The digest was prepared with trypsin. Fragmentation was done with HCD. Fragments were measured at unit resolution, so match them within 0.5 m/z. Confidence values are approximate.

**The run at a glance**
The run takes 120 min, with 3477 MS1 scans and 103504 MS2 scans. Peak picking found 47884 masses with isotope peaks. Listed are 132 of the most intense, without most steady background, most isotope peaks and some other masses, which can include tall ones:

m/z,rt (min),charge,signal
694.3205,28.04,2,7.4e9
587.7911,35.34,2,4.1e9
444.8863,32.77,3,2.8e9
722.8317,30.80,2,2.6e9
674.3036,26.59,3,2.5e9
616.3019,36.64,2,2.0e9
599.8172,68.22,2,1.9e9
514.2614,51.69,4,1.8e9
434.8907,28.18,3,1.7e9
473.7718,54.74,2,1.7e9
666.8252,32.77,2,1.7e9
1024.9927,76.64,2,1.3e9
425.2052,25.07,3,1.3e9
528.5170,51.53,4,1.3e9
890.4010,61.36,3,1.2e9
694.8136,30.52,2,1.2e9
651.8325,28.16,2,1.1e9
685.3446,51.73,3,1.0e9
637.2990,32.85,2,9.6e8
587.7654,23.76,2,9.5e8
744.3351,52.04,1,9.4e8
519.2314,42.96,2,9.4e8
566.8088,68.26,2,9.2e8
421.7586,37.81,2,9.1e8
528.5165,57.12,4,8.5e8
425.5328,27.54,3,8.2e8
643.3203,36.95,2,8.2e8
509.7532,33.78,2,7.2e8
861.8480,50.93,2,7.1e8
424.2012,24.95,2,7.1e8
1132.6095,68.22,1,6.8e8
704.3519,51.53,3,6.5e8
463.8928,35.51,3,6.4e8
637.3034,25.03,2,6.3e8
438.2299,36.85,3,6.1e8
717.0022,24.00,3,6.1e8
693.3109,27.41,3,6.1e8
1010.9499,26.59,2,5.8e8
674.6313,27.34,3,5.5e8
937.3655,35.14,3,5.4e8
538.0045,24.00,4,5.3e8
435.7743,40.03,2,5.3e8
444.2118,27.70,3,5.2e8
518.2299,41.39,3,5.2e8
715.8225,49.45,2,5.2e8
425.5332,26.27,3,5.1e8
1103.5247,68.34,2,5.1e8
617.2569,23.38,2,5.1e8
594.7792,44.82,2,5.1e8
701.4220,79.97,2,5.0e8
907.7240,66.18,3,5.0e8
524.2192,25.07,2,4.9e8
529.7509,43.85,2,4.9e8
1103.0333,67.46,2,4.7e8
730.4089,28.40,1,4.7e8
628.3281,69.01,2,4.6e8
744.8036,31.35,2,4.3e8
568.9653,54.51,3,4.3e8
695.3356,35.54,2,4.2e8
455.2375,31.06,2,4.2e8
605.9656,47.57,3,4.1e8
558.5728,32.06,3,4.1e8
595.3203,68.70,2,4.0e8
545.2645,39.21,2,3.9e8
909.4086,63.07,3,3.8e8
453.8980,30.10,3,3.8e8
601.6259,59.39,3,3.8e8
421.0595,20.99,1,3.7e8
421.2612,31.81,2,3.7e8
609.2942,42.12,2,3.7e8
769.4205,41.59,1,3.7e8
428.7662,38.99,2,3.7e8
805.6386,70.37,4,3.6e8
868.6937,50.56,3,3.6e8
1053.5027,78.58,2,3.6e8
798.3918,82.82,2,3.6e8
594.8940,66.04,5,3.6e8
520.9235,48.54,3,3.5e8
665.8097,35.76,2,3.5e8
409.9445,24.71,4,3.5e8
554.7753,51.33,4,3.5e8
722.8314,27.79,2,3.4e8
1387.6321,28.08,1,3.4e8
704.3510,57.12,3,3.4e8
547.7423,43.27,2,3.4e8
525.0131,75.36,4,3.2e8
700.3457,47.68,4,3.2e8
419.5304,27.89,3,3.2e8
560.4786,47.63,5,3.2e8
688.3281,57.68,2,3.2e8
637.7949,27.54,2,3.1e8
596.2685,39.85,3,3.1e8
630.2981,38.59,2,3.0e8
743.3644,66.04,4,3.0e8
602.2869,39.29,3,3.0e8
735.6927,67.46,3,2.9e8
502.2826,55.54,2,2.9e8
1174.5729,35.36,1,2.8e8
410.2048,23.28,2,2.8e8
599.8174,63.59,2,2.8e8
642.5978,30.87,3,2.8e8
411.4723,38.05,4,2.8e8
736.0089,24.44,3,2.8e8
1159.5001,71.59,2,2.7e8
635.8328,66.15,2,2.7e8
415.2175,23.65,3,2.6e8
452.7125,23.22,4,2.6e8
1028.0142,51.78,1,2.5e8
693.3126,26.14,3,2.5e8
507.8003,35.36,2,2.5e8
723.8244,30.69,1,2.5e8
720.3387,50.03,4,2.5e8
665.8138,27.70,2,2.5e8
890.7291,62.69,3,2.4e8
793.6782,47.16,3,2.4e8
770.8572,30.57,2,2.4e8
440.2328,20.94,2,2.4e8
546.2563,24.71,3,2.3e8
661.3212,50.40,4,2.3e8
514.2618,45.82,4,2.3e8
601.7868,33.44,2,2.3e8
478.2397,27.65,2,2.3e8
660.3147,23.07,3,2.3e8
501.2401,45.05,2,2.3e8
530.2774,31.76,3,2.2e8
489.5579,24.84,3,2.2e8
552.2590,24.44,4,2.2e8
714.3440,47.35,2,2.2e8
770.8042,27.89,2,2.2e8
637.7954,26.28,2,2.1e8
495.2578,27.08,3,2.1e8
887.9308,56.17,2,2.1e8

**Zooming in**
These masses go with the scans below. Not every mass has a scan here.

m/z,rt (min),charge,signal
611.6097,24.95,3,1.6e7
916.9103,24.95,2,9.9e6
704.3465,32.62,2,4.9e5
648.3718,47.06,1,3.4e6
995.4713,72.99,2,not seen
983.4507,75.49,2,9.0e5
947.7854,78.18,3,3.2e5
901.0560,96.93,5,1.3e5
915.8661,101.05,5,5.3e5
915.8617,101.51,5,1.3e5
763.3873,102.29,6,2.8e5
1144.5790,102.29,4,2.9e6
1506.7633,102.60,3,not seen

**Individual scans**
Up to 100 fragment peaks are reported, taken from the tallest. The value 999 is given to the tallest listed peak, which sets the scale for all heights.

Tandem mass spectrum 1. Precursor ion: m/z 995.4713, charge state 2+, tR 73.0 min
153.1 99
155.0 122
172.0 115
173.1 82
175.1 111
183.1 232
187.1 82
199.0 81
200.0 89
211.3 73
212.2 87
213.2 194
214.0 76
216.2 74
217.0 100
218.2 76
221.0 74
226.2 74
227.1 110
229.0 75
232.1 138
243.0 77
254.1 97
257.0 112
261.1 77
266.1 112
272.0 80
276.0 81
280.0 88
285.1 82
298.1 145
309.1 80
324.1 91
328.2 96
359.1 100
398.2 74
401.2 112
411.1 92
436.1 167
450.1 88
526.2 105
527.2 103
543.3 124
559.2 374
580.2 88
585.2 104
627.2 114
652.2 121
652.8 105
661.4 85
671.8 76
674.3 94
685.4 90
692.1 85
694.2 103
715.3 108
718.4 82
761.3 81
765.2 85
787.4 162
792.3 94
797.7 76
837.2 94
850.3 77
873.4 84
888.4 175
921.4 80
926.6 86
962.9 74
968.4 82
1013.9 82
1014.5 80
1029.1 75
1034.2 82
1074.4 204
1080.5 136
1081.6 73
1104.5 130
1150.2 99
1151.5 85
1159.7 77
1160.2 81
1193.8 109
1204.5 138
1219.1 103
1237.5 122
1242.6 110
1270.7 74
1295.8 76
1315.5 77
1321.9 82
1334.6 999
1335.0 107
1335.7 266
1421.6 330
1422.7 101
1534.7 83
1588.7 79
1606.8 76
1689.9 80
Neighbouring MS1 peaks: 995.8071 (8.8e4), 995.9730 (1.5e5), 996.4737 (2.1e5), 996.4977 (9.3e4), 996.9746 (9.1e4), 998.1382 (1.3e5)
Top candidate: WDGPISPYWTLDSEAPR
How sure: 99%
Fragment ions:
| m/z | ion |
|---|---|
| 175.1 | y1 |
| 272.0 | y2 |
| 559.2 | y5 |
| 674.3 | y6 |
| 787.4 | y7 |
| 888.4 | y8 |
| 1074.4 | y9 |
| 1237.5 | y10 |
| 1334.6 | y11 |
| 1421.6 | y12 |
| 1534.7 | y13 |
| 359.1 | b3 |
| 254.1 | y2-H2O |
| 1422.7 | y12 isotope |

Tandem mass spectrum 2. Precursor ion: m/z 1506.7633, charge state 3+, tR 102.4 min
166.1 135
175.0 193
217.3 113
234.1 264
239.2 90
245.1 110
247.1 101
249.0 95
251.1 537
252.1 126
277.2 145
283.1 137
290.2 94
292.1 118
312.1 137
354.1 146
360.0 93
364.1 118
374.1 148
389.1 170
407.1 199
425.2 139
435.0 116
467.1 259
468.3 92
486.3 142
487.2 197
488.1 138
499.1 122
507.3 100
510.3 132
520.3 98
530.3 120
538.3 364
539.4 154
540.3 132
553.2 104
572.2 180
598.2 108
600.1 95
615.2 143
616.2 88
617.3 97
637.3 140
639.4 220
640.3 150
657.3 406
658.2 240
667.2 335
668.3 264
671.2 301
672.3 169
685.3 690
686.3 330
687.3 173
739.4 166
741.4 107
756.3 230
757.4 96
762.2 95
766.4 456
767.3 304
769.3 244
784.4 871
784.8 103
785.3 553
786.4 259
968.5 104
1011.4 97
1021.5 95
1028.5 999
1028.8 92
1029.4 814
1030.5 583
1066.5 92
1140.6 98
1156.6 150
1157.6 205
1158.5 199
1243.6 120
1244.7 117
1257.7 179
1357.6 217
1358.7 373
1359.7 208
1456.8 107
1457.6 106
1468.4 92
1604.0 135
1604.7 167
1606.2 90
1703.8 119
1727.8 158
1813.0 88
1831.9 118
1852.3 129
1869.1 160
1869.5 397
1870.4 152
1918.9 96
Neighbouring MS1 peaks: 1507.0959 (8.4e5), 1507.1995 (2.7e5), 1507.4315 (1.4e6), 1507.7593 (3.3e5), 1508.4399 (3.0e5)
Top candidate: LHTDAFVPGQPFELQFLVLENEYQVFVNSKPIC[Carbamidomethyl]QFAHR
How sure: 90%
Fragment ions:
| m/z | ion |
|---|---|
| 175.0 | y1 |
| 312.1 | y2 |
| 530.3 | y4 |
| 1028.5 | y8 |
| 1156.6 | y9 |
| 1243.6 | y10 |
| 1357.6 | y11 |
| 1456.8 | y12 |
| 1604.7 | y26²⁺ |
| 251.1 | b2 |
| 467.1 | b4 |
| 538.3 | b5 |
| 685.3 | b6 |
| 784.4 | b7 |
| 1066.5 | b10 |
| 520.3 | b5-H2O |
| 766.4 | b7-H2O |
| 657.3 | a6 |
| 234.1 | b4²⁺ or b2-NH3 |
| 468.3 | b4 isotope |
| 539.4 | b5 isotope |
| 686.3 | b6 isotope |
| 1244.7 | y10 isotope |

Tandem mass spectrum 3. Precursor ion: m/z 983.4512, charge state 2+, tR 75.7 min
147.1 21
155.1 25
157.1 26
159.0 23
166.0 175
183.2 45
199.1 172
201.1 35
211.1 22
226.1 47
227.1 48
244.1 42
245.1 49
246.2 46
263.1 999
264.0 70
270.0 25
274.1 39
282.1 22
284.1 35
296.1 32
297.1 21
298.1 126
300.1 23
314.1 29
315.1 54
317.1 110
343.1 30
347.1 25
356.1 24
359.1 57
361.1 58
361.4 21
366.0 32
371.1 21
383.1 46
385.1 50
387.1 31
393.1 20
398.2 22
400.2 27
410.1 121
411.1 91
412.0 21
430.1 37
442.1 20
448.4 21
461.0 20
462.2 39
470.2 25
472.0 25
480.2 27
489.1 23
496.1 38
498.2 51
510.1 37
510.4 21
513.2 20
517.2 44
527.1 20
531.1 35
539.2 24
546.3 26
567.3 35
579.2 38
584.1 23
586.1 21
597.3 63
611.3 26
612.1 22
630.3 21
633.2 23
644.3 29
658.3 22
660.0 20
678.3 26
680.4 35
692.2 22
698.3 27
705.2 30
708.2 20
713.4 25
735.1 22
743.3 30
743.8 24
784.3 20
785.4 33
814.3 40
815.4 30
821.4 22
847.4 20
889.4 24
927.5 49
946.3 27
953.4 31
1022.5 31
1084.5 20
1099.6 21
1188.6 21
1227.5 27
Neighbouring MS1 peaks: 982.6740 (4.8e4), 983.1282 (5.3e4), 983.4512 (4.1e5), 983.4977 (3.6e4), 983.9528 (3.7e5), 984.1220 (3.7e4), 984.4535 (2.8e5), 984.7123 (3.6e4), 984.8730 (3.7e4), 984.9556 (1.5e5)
Top candidate: GVC[Carbamidomethyl]ISPEAIVTADGADFPM[Oxidation]
How sure: 98%
Fragment ions:
| m/z | ion |
|---|---|
| 166.0 | y1 |
| 263.1 | y2 |
| 410.1 | y3 |
| 157.1 | b2 |
| 317.1 | b3 |
| 430.1 | b4 |
| 517.2 | b5 |
| 743.3 | b7 |
| 814.3 | b8 |
| 927.5 | b9 |
| 245.1 | y2-H2O |

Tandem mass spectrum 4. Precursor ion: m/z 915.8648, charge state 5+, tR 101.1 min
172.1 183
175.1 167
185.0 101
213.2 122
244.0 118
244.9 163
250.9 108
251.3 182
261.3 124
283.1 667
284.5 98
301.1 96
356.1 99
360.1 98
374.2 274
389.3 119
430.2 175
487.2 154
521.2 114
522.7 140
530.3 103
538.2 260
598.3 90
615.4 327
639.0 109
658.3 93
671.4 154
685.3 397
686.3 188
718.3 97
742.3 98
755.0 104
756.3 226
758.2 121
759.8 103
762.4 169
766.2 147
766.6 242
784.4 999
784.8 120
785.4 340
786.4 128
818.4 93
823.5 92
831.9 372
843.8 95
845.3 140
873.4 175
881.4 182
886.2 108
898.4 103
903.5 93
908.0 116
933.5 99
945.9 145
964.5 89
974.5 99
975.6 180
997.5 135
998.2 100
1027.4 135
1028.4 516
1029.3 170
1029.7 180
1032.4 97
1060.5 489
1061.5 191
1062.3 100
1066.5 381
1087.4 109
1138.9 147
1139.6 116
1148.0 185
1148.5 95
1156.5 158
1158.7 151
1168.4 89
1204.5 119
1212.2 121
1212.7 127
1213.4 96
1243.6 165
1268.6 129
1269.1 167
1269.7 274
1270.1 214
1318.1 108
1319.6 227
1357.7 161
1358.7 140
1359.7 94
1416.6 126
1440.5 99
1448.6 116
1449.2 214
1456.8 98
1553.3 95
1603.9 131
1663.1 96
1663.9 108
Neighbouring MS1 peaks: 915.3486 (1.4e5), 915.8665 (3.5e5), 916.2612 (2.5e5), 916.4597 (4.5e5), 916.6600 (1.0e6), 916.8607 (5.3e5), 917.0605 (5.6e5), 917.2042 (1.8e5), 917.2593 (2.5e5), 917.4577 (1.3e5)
Top candidate: LHTDAFVPGQPFELQFLVLENE[Carbamidomethyl]YQVFVNSKPIC[Carbamidomethyl]QFAHR
How sure: 35%
Close rivals: LHTDAFVPGQPFELQFLVLE[Carbamidomethyl]NEYQVFVNSKPIC[Carbamidomethyl]QFAHR (confidence 35%); anything else (confidence 30%)
The site of the modification is ambiguous.
Fragment ions for the first candidate:
| m/z | ion |
|---|---|
| 175.1 | y1 |
| 530.3 | y4 |
| 658.3 | y5 |
| 818.4 | y6 |
| 1028.4 | y8 |
| 1156.5 | y9 |
| 1243.6 | y10 |
| 1357.7 | y11 |
| 1456.8 | y12 |
| 997.5 | y16²⁺ |
| 1212.2 | y19²⁺ |
| 1269.1 | y20²⁺ |
| 1318.1 | y21²⁺ |
| 538.2 | b5 |
| 685.3 | b6 |
| 784.4 | b7 |
| 881.4 | b8 |
| 1066.5 | b10 |
| 831.9 | b15-H2O²⁺ |
| 686.3 | b6 isotope |
| 1029.3 | y8 isotope |
| 1358.7 | y11 isotope |

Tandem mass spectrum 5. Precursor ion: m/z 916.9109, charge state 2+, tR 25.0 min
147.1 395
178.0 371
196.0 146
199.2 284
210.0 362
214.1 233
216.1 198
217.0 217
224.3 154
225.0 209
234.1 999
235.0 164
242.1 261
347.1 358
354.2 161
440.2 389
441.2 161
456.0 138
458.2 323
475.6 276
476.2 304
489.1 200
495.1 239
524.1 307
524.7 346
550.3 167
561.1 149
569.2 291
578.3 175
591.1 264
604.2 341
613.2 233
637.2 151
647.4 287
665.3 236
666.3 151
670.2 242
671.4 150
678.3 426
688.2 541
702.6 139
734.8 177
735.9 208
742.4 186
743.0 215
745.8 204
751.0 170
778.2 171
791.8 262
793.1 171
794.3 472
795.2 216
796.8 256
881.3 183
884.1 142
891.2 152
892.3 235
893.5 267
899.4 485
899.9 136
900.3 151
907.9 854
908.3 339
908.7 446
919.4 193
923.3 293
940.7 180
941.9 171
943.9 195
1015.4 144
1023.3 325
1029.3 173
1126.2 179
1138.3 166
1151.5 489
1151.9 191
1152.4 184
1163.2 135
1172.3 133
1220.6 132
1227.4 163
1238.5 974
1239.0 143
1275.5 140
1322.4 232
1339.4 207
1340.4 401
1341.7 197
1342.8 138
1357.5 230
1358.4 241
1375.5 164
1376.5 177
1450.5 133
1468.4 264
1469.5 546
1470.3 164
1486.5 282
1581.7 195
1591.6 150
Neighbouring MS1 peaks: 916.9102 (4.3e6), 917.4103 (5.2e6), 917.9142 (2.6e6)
Top candidate: QLTDHSEETNSDELSK
How sure: 99%
Fragment ions:
| m/z | ion |
|---|---|
| 147.1 | y1 |
| 234.1 | y2 |
| 347.1 | y3 |
| 476.2 | y4 |
| 591.1 | y5 |
| 678.3 | y6 |
| 893.5 | y8 |
| 1151.5 | y10 |
| 1238.5 | y11 |
| 1375.5 | y12 |
| 688.2 | y12²⁺ |
| 745.8 | y13²⁺ |
| 1591.6 | y14 |
| 242.1 | b2 |
| 458.2 | b4 |
| 1357.5 | b12 |
| 1486.5 | b13 |
| 216.1 | y2-H2O |
| 225.0 | b2-NH3 |
| 440.2 | b4-H2O |
| 578.3 | b5-NH3 |
| 665.3 | b6-NH3 |
| 794.3 | b7-NH3 |
| 923.3 | b8-NH3 |
| 1023.3 | b9-H2O |
| 1339.4 | b12-H2O |
| 1469.5 | b13-NH3 |
| 1581.7 | b14-H2O |
| 214.1 | a2 |
| 907.9 | prec-H2O²⁺ |
| 795.2 | b7-NH3 isotope |
| 1376.5 | y12 isotope |

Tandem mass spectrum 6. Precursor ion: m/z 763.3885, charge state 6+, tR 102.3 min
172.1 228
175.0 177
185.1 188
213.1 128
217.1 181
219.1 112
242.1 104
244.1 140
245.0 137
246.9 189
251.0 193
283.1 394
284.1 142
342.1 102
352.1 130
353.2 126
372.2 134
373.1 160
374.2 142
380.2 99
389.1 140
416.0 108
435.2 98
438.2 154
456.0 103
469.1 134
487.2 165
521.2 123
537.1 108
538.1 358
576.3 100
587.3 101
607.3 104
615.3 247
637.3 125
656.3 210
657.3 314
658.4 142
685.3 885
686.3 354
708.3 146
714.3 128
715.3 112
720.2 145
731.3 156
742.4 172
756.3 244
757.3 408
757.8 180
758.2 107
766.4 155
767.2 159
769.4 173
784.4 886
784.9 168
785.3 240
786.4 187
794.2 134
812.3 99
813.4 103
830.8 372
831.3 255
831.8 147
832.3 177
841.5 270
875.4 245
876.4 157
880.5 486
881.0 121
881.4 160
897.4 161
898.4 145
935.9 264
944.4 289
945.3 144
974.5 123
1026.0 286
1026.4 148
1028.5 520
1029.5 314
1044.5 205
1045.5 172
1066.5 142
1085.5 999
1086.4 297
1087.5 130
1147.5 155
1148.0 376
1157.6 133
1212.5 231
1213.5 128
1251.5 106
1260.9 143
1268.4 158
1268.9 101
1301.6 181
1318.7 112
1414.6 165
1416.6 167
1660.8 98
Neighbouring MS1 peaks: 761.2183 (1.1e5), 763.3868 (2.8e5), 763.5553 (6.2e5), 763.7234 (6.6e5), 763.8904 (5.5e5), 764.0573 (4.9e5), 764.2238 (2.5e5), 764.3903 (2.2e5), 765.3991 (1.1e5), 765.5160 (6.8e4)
Relative to scan 2, this peptide measures about 57.02 Da heavier. The peaks in common include that scan's b2, b5, b6, b7, b10 and y1. Moved by the same mass: that scan's y4 to 587.3, y8 to 1085.5, y11 to 1414.6.
Top candidate: LHTDAFVPGQPFELQFLVLENEYQVFVNSKPIC[Carbamidomethyl]QFAH[Carbamidomethyl]R
How sure: 85%
Close rivals: anything else (confidence 15%)
Fragment ions:
| m/z | ion |
|---|---|
| 175.0 | y1 |
| 185.1 | y2²⁺ |
| 587.3 | y4 |
| 715.3 | y5 |
| 875.4 | y6 |
| 438.2 | y6²⁺ |
| 1085.5 | y8 |
| 607.3 | y9²⁺ |
| 1414.6 | y11 |
| 757.3 | y12²⁺ |
| 1660.8 | y13 |
| 830.8 | y13²⁺ |
| 880.5 | y14²⁺ |
| 944.4 | y15²⁺ |
| 1026.0 | y16²⁺ |
| 1148.0 | y18²⁺ |
| 1212.5 | y19²⁺ |
| 1268.9 | y20²⁺ |
| 251.0 | b2 |
| 538.1 | b5 |
| 685.3 | b6 |
| 784.4 | b7 |
| 1066.5 | b10 |
| 766.4 | b7-H2O |
| 657.3 | a6 |
| 756.3 | a7 |
| 352.1 | b3 or y2-NH3 |
| 686.3 | b6 isotope |
| 876.4 | y6 isotope |
| 1086.4 | y8 isotope |

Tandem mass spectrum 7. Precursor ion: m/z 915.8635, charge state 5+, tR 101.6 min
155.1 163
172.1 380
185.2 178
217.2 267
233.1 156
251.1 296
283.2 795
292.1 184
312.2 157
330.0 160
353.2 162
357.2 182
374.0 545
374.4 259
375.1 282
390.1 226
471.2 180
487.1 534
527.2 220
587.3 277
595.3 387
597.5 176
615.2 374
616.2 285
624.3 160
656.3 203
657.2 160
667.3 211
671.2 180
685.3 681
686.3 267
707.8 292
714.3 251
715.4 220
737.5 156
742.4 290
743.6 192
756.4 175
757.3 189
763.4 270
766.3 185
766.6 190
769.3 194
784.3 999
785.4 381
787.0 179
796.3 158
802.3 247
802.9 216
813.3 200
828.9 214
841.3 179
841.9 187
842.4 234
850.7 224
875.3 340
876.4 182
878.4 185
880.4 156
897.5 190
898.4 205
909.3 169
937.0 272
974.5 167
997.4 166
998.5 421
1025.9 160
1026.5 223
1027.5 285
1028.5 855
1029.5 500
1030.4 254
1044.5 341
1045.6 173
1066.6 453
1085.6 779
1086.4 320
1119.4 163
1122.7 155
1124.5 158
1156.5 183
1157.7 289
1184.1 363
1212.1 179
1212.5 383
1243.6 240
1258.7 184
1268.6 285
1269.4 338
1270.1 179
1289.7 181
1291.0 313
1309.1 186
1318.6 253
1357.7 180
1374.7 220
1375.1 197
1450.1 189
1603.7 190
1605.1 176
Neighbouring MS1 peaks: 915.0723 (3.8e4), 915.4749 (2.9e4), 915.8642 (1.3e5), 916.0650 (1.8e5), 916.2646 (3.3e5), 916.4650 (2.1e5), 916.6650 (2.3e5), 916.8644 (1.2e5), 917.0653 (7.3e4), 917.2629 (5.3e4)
The same neutral mass as scan 6, at another charge. Recurring here: that scan's b7, b10, y2²⁺, y4, y6, y8, y19²⁺ and y20²⁺.
Top candidate: LHTDAFVPGQPFELQFLVLENEYQVFVNSKPIC[Carbamidomethyl]QFAH[Carbamidomethyl]R
How sure: 65%
Close rivals: anything else (confidence 35%)
Fragment ions:
| m/z | ion |
|---|---|
| 185.2 | y2²⁺ |
| 587.3 | y4 |
| 875.3 | y6 |
| 1085.6 | y8 |
| 707.8 | y11²⁺ |
| 1212.5 | y19²⁺ |
| 1268.6 | y20²⁺ |
| 1318.6 | y21²⁺ |
| 1374.7 | y22²⁺ |
| 251.1 | b2 |
| 685.3 | b6 |
| 784.3 | b7 |
| 1066.6 | b10 |
| 233.1 | b2-H2O |
| 667.3 | b6-H2O |
| 756.4 | a7 |
| 686.3 | b6 isotope |
| 785.4 | b7 isotope |
| 876.4 | y6 isotope |
| 1086.4 | y8 isotope |

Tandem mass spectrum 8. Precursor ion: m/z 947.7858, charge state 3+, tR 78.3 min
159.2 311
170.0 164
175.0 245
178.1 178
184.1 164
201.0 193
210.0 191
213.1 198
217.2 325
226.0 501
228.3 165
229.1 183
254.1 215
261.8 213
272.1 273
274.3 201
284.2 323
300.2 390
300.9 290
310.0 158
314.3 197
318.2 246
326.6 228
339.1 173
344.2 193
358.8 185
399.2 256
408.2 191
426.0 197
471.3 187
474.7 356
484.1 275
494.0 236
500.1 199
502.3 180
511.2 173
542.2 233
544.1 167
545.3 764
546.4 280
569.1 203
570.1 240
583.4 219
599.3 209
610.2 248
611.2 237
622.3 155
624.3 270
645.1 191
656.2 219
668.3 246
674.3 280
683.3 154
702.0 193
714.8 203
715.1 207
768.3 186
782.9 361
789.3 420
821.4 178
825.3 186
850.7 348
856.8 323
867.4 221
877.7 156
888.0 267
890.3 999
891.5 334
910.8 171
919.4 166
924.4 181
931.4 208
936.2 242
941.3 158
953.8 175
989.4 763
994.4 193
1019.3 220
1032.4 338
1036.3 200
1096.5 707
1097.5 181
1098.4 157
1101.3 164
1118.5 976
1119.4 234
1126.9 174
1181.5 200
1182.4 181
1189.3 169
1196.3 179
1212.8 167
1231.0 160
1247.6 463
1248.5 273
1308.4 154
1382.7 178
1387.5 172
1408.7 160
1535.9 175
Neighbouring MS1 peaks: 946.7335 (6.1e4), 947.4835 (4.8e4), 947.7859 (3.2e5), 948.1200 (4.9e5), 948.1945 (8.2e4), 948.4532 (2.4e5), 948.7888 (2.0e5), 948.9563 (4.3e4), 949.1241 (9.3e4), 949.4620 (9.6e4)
Top candidate: WLVEPQIDDPNSSLEEVTDEAEAVR
How sure: 99%
Fragment ions:
| m/z | ion |
|---|---|
| 175.0 | y1 |
| 274.3 | y2 |
| 545.3 | y5 |
| 674.3 | y6 |
| 789.3 | y7 |
| 890.3 | y8 |
| 989.4 | y9 |
| 1118.5 | y10 |
| 1247.6 | y11 |
| 624.3 | y11²⁺ |
| 768.3 | y14²⁺ |
| 931.4 | y17²⁺ |
| 300.2 | b2 |
| 399.2 | b3 |
| 1096.5 | b9 |
| 272.1 | a2 |
| 159.2 | immonium W |
| 546.4 | y5 isotope |
| 891.5 | y8 isotope |
| 1097.5 | b9 isotope |
| 1119.4 | y10 isotope |
| 1248.5 | y11 isotope |

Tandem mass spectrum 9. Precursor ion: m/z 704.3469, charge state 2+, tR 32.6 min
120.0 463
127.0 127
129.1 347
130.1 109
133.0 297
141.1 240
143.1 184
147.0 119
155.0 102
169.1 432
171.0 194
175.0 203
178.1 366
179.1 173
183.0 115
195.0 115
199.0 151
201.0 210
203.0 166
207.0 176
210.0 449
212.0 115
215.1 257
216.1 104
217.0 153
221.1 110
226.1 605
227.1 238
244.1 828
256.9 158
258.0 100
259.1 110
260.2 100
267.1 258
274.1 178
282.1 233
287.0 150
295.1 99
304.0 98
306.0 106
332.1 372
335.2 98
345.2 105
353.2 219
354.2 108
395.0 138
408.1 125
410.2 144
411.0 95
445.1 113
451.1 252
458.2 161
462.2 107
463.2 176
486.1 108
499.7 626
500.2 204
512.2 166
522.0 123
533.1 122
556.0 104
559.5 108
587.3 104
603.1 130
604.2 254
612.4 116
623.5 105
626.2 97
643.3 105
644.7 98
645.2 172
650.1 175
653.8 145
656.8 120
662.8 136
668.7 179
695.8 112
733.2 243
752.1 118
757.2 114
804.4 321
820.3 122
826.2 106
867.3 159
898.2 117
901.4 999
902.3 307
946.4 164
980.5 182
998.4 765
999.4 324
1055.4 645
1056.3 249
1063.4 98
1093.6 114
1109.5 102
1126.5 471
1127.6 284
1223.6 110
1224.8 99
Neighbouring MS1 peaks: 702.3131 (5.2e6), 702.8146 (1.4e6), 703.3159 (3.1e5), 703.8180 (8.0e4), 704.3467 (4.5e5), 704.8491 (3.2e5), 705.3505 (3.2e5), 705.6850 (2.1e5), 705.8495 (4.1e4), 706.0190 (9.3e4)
Top candidate: [Acetyl]-AAPAGPPAEAAGTER
How sure: 99%
Fragment ions:
| m/z | ion |
|---|---|
| 175.0 | y1 |
| 304.0 | y2 |
| 462.2 | y4 |
| 533.1 | y5 |
| 733.2 | y7 |
| 804.4 | y8 |
| 901.4 | y9 |
| 998.4 | y10 |
| 499.7 | y10²⁺ |
| 1055.4 | y11 |
| 1126.5 | y12 |
| 1223.6 | y13 |
| 612.4 | y13²⁺ |
| 282.1 | b3 |
| 353.2 | b4 |
| 410.2 | b5 |
| 946.4 | b11 |
| 445.1 | y4-NH3 |
| 980.5 | y10-H2O |
| 1109.5 | y12-NH3 |
| 335.2 | b4-H2O |
| 604.2 | y6 or b7 |
| 902.3 | y9 isotope |
| 999.4 | y10 isotope |
| 1056.3 | y11 isotope |
| 1127.6 | y12 isotope |
| 1224.8 | y13 isotope |

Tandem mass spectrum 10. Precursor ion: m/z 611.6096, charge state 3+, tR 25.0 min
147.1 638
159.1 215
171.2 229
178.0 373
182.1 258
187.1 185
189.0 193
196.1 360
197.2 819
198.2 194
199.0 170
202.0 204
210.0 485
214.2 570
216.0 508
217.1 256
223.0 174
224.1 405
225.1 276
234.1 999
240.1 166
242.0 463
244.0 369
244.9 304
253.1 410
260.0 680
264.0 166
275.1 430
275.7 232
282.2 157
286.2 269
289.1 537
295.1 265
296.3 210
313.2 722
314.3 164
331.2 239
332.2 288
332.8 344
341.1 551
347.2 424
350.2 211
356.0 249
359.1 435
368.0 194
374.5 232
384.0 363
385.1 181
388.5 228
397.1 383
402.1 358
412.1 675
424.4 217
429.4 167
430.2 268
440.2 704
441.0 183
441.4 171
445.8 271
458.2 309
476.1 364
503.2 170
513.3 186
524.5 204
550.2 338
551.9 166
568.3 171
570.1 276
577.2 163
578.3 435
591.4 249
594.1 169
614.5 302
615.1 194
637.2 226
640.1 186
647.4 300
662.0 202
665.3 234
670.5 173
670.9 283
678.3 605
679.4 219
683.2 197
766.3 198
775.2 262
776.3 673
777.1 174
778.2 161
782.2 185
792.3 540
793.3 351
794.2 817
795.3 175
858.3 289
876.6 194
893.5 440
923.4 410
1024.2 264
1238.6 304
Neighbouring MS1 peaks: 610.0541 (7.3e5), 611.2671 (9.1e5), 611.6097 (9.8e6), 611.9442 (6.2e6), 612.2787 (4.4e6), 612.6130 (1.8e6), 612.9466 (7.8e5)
Same neutral mass as scan 5, at another charge and at about the same time. The peaks in common include that scan's y1, y2, y3, y4, y5, y6, y8 and y11.
Top candidate: QLTDHSEETNSDELSK
How sure: 99%
Fragment ions:
| m/z | ion |
|---|---|
| 147.1 | y1 |
| 234.1 | y2 |
| 347.2 | y3 |
| 476.1 | y4 |
| 591.4 | y5 |
| 678.3 | y6 |
| 792.3 | y7 |
| 893.5 | y8 |
| 1238.6 | y11 |
| 242.0 | b2 |
| 458.2 | b4 |
| 578.3 | b10²⁺ |
| 224.1 | b2-H2O |
| 665.3 | b6-NH3 |
| 430.2 | a4 |
| 793.3 | y7 isotope |

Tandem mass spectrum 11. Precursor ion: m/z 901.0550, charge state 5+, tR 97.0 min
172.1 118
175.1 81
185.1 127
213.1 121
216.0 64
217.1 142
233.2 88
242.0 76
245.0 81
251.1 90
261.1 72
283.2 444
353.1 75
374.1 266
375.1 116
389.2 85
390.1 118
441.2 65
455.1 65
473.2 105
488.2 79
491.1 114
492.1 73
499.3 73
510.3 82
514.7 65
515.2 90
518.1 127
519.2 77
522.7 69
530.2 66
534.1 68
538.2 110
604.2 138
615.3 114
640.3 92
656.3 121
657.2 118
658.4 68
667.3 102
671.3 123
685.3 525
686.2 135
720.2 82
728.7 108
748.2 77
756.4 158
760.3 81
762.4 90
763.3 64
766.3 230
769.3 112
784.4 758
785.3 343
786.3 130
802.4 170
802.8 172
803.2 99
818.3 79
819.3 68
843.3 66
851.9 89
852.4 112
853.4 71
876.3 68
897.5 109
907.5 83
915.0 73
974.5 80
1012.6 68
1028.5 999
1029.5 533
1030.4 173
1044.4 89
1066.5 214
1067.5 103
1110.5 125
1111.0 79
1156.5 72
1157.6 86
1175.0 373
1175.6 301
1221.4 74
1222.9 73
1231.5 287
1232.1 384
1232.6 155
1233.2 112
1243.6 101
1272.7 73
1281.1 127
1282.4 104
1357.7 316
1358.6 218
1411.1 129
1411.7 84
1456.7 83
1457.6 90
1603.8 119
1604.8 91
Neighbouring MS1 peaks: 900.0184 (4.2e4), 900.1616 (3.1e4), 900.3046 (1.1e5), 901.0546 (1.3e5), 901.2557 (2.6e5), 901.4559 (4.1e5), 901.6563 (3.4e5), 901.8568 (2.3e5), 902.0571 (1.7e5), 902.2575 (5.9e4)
Relative to scan 2, the neutral mass is about 17.03 Da lighter. The peaks in common include that scan's b10, y1, y4, y8, y9, y10, y11 and y12.
Top candidate: LHTDAFVPGQPFELQFLVLENEYQ[Ammonia-loss]VFVNSKPIC[Carbamidomethyl]QFAHR
How sure: 60%
Close rivals: LHTDAFVPGQPFELQFLVLEN[Ammonia-loss]EYQVFVNSKPIC[Carbamidomethyl]QFAHR (confidence 15%); anything else (confidence 25%)
The site of the modification is ambiguous.
Fragment ions for the first candidate:
| m/z | ion |
|---|---|
| 175.1 | y1 |
| 530.2 | y4 |
| 818.3 | y6 |
| 1028.5 | y8 |
| 514.7 | y8²⁺ |
| 1156.5 | y9 |
| 1243.6 | y10 |
| 1357.7 | y11 |
| 1456.7 | y12 |
| 1603.8 | y13 |
| 802.4 | y13²⁺ |
| 851.9 | y14²⁺ |
| 907.5 | y15²⁺ |
| 1175.0 | y19²⁺ |
| 1231.5 | y20²⁺ |
| 1281.1 | y21²⁺ |
| 1411.1 | y23²⁺ |
| 251.1 | b2 |
| 538.2 | b5 |
| 685.3 | b6 |
| 784.4 | b7 |
| 441.2 | b8²⁺ |
| 1066.5 | b10 |
| 640.3 | y5-H2O |
| 233.2 | b2-H2O |
| 667.3 | b6-H2O |
| 766.3 | b7-H2O |
| 510.3 | a5 |
| 756.4 | a7 |
| 897.5 | prec-H2O⁵⁺ |
| 686.2 | b6 isotope |
| 785.3 | b7 isotope |
| 1029.5 | y8 isotope |
| 1067.5 | b10 isotope |
| 1358.6 | y11 isotope |
| 1604.8 | y13 isotope |

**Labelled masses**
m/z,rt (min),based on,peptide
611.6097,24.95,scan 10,QLTDHSEETNSDELSK
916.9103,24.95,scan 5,QLTDHSEETNSDELSK
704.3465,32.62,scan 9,[Acetyl]-AAPAGPPAEAAGTER
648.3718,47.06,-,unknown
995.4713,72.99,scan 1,WDGPISPYWTLDSEAPR
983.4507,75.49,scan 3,GVC[Carbamidomethyl]ISPEAIVTADGADFPM[Oxidation]
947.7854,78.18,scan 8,WLVEPQIDDPNSSLEEVTDEAEAVR
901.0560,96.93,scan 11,LHTDAFVPGQPFELQFLVLENEYQ[Ammonia-loss]VFVNSKPIC[Carbamidomethyl]QFAHR (uncertain)
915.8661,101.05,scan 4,LHTDAFVPGQPFELQFLVLENE[Carbamidomethyl]YQVFVNSKPIC[Carbamidomethyl]QFAHR (only a guess)
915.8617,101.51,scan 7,LHTDAFVPGQPFELQFLVLENEYQVFVNSKPIC[Carbamidomethyl]QFAH[Carbamidomethyl]R (uncertain)
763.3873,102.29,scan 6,LHTDAFVPGQPFELQFLVLENEYQVFVNSKPIC[Carbamidomethyl]QFAH[Carbamidomethyl]R
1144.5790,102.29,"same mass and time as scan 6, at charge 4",LHTDAFVPGQPFELQFLVLENEYQVFVNSKPIC[Carbamidomethyl]QFAH[Carbamidomethyl]R
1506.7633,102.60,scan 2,LHTDAFVPGQPFELQFLVLENEYQVFVNSKPIC[Carbamidomethyl]QFAHR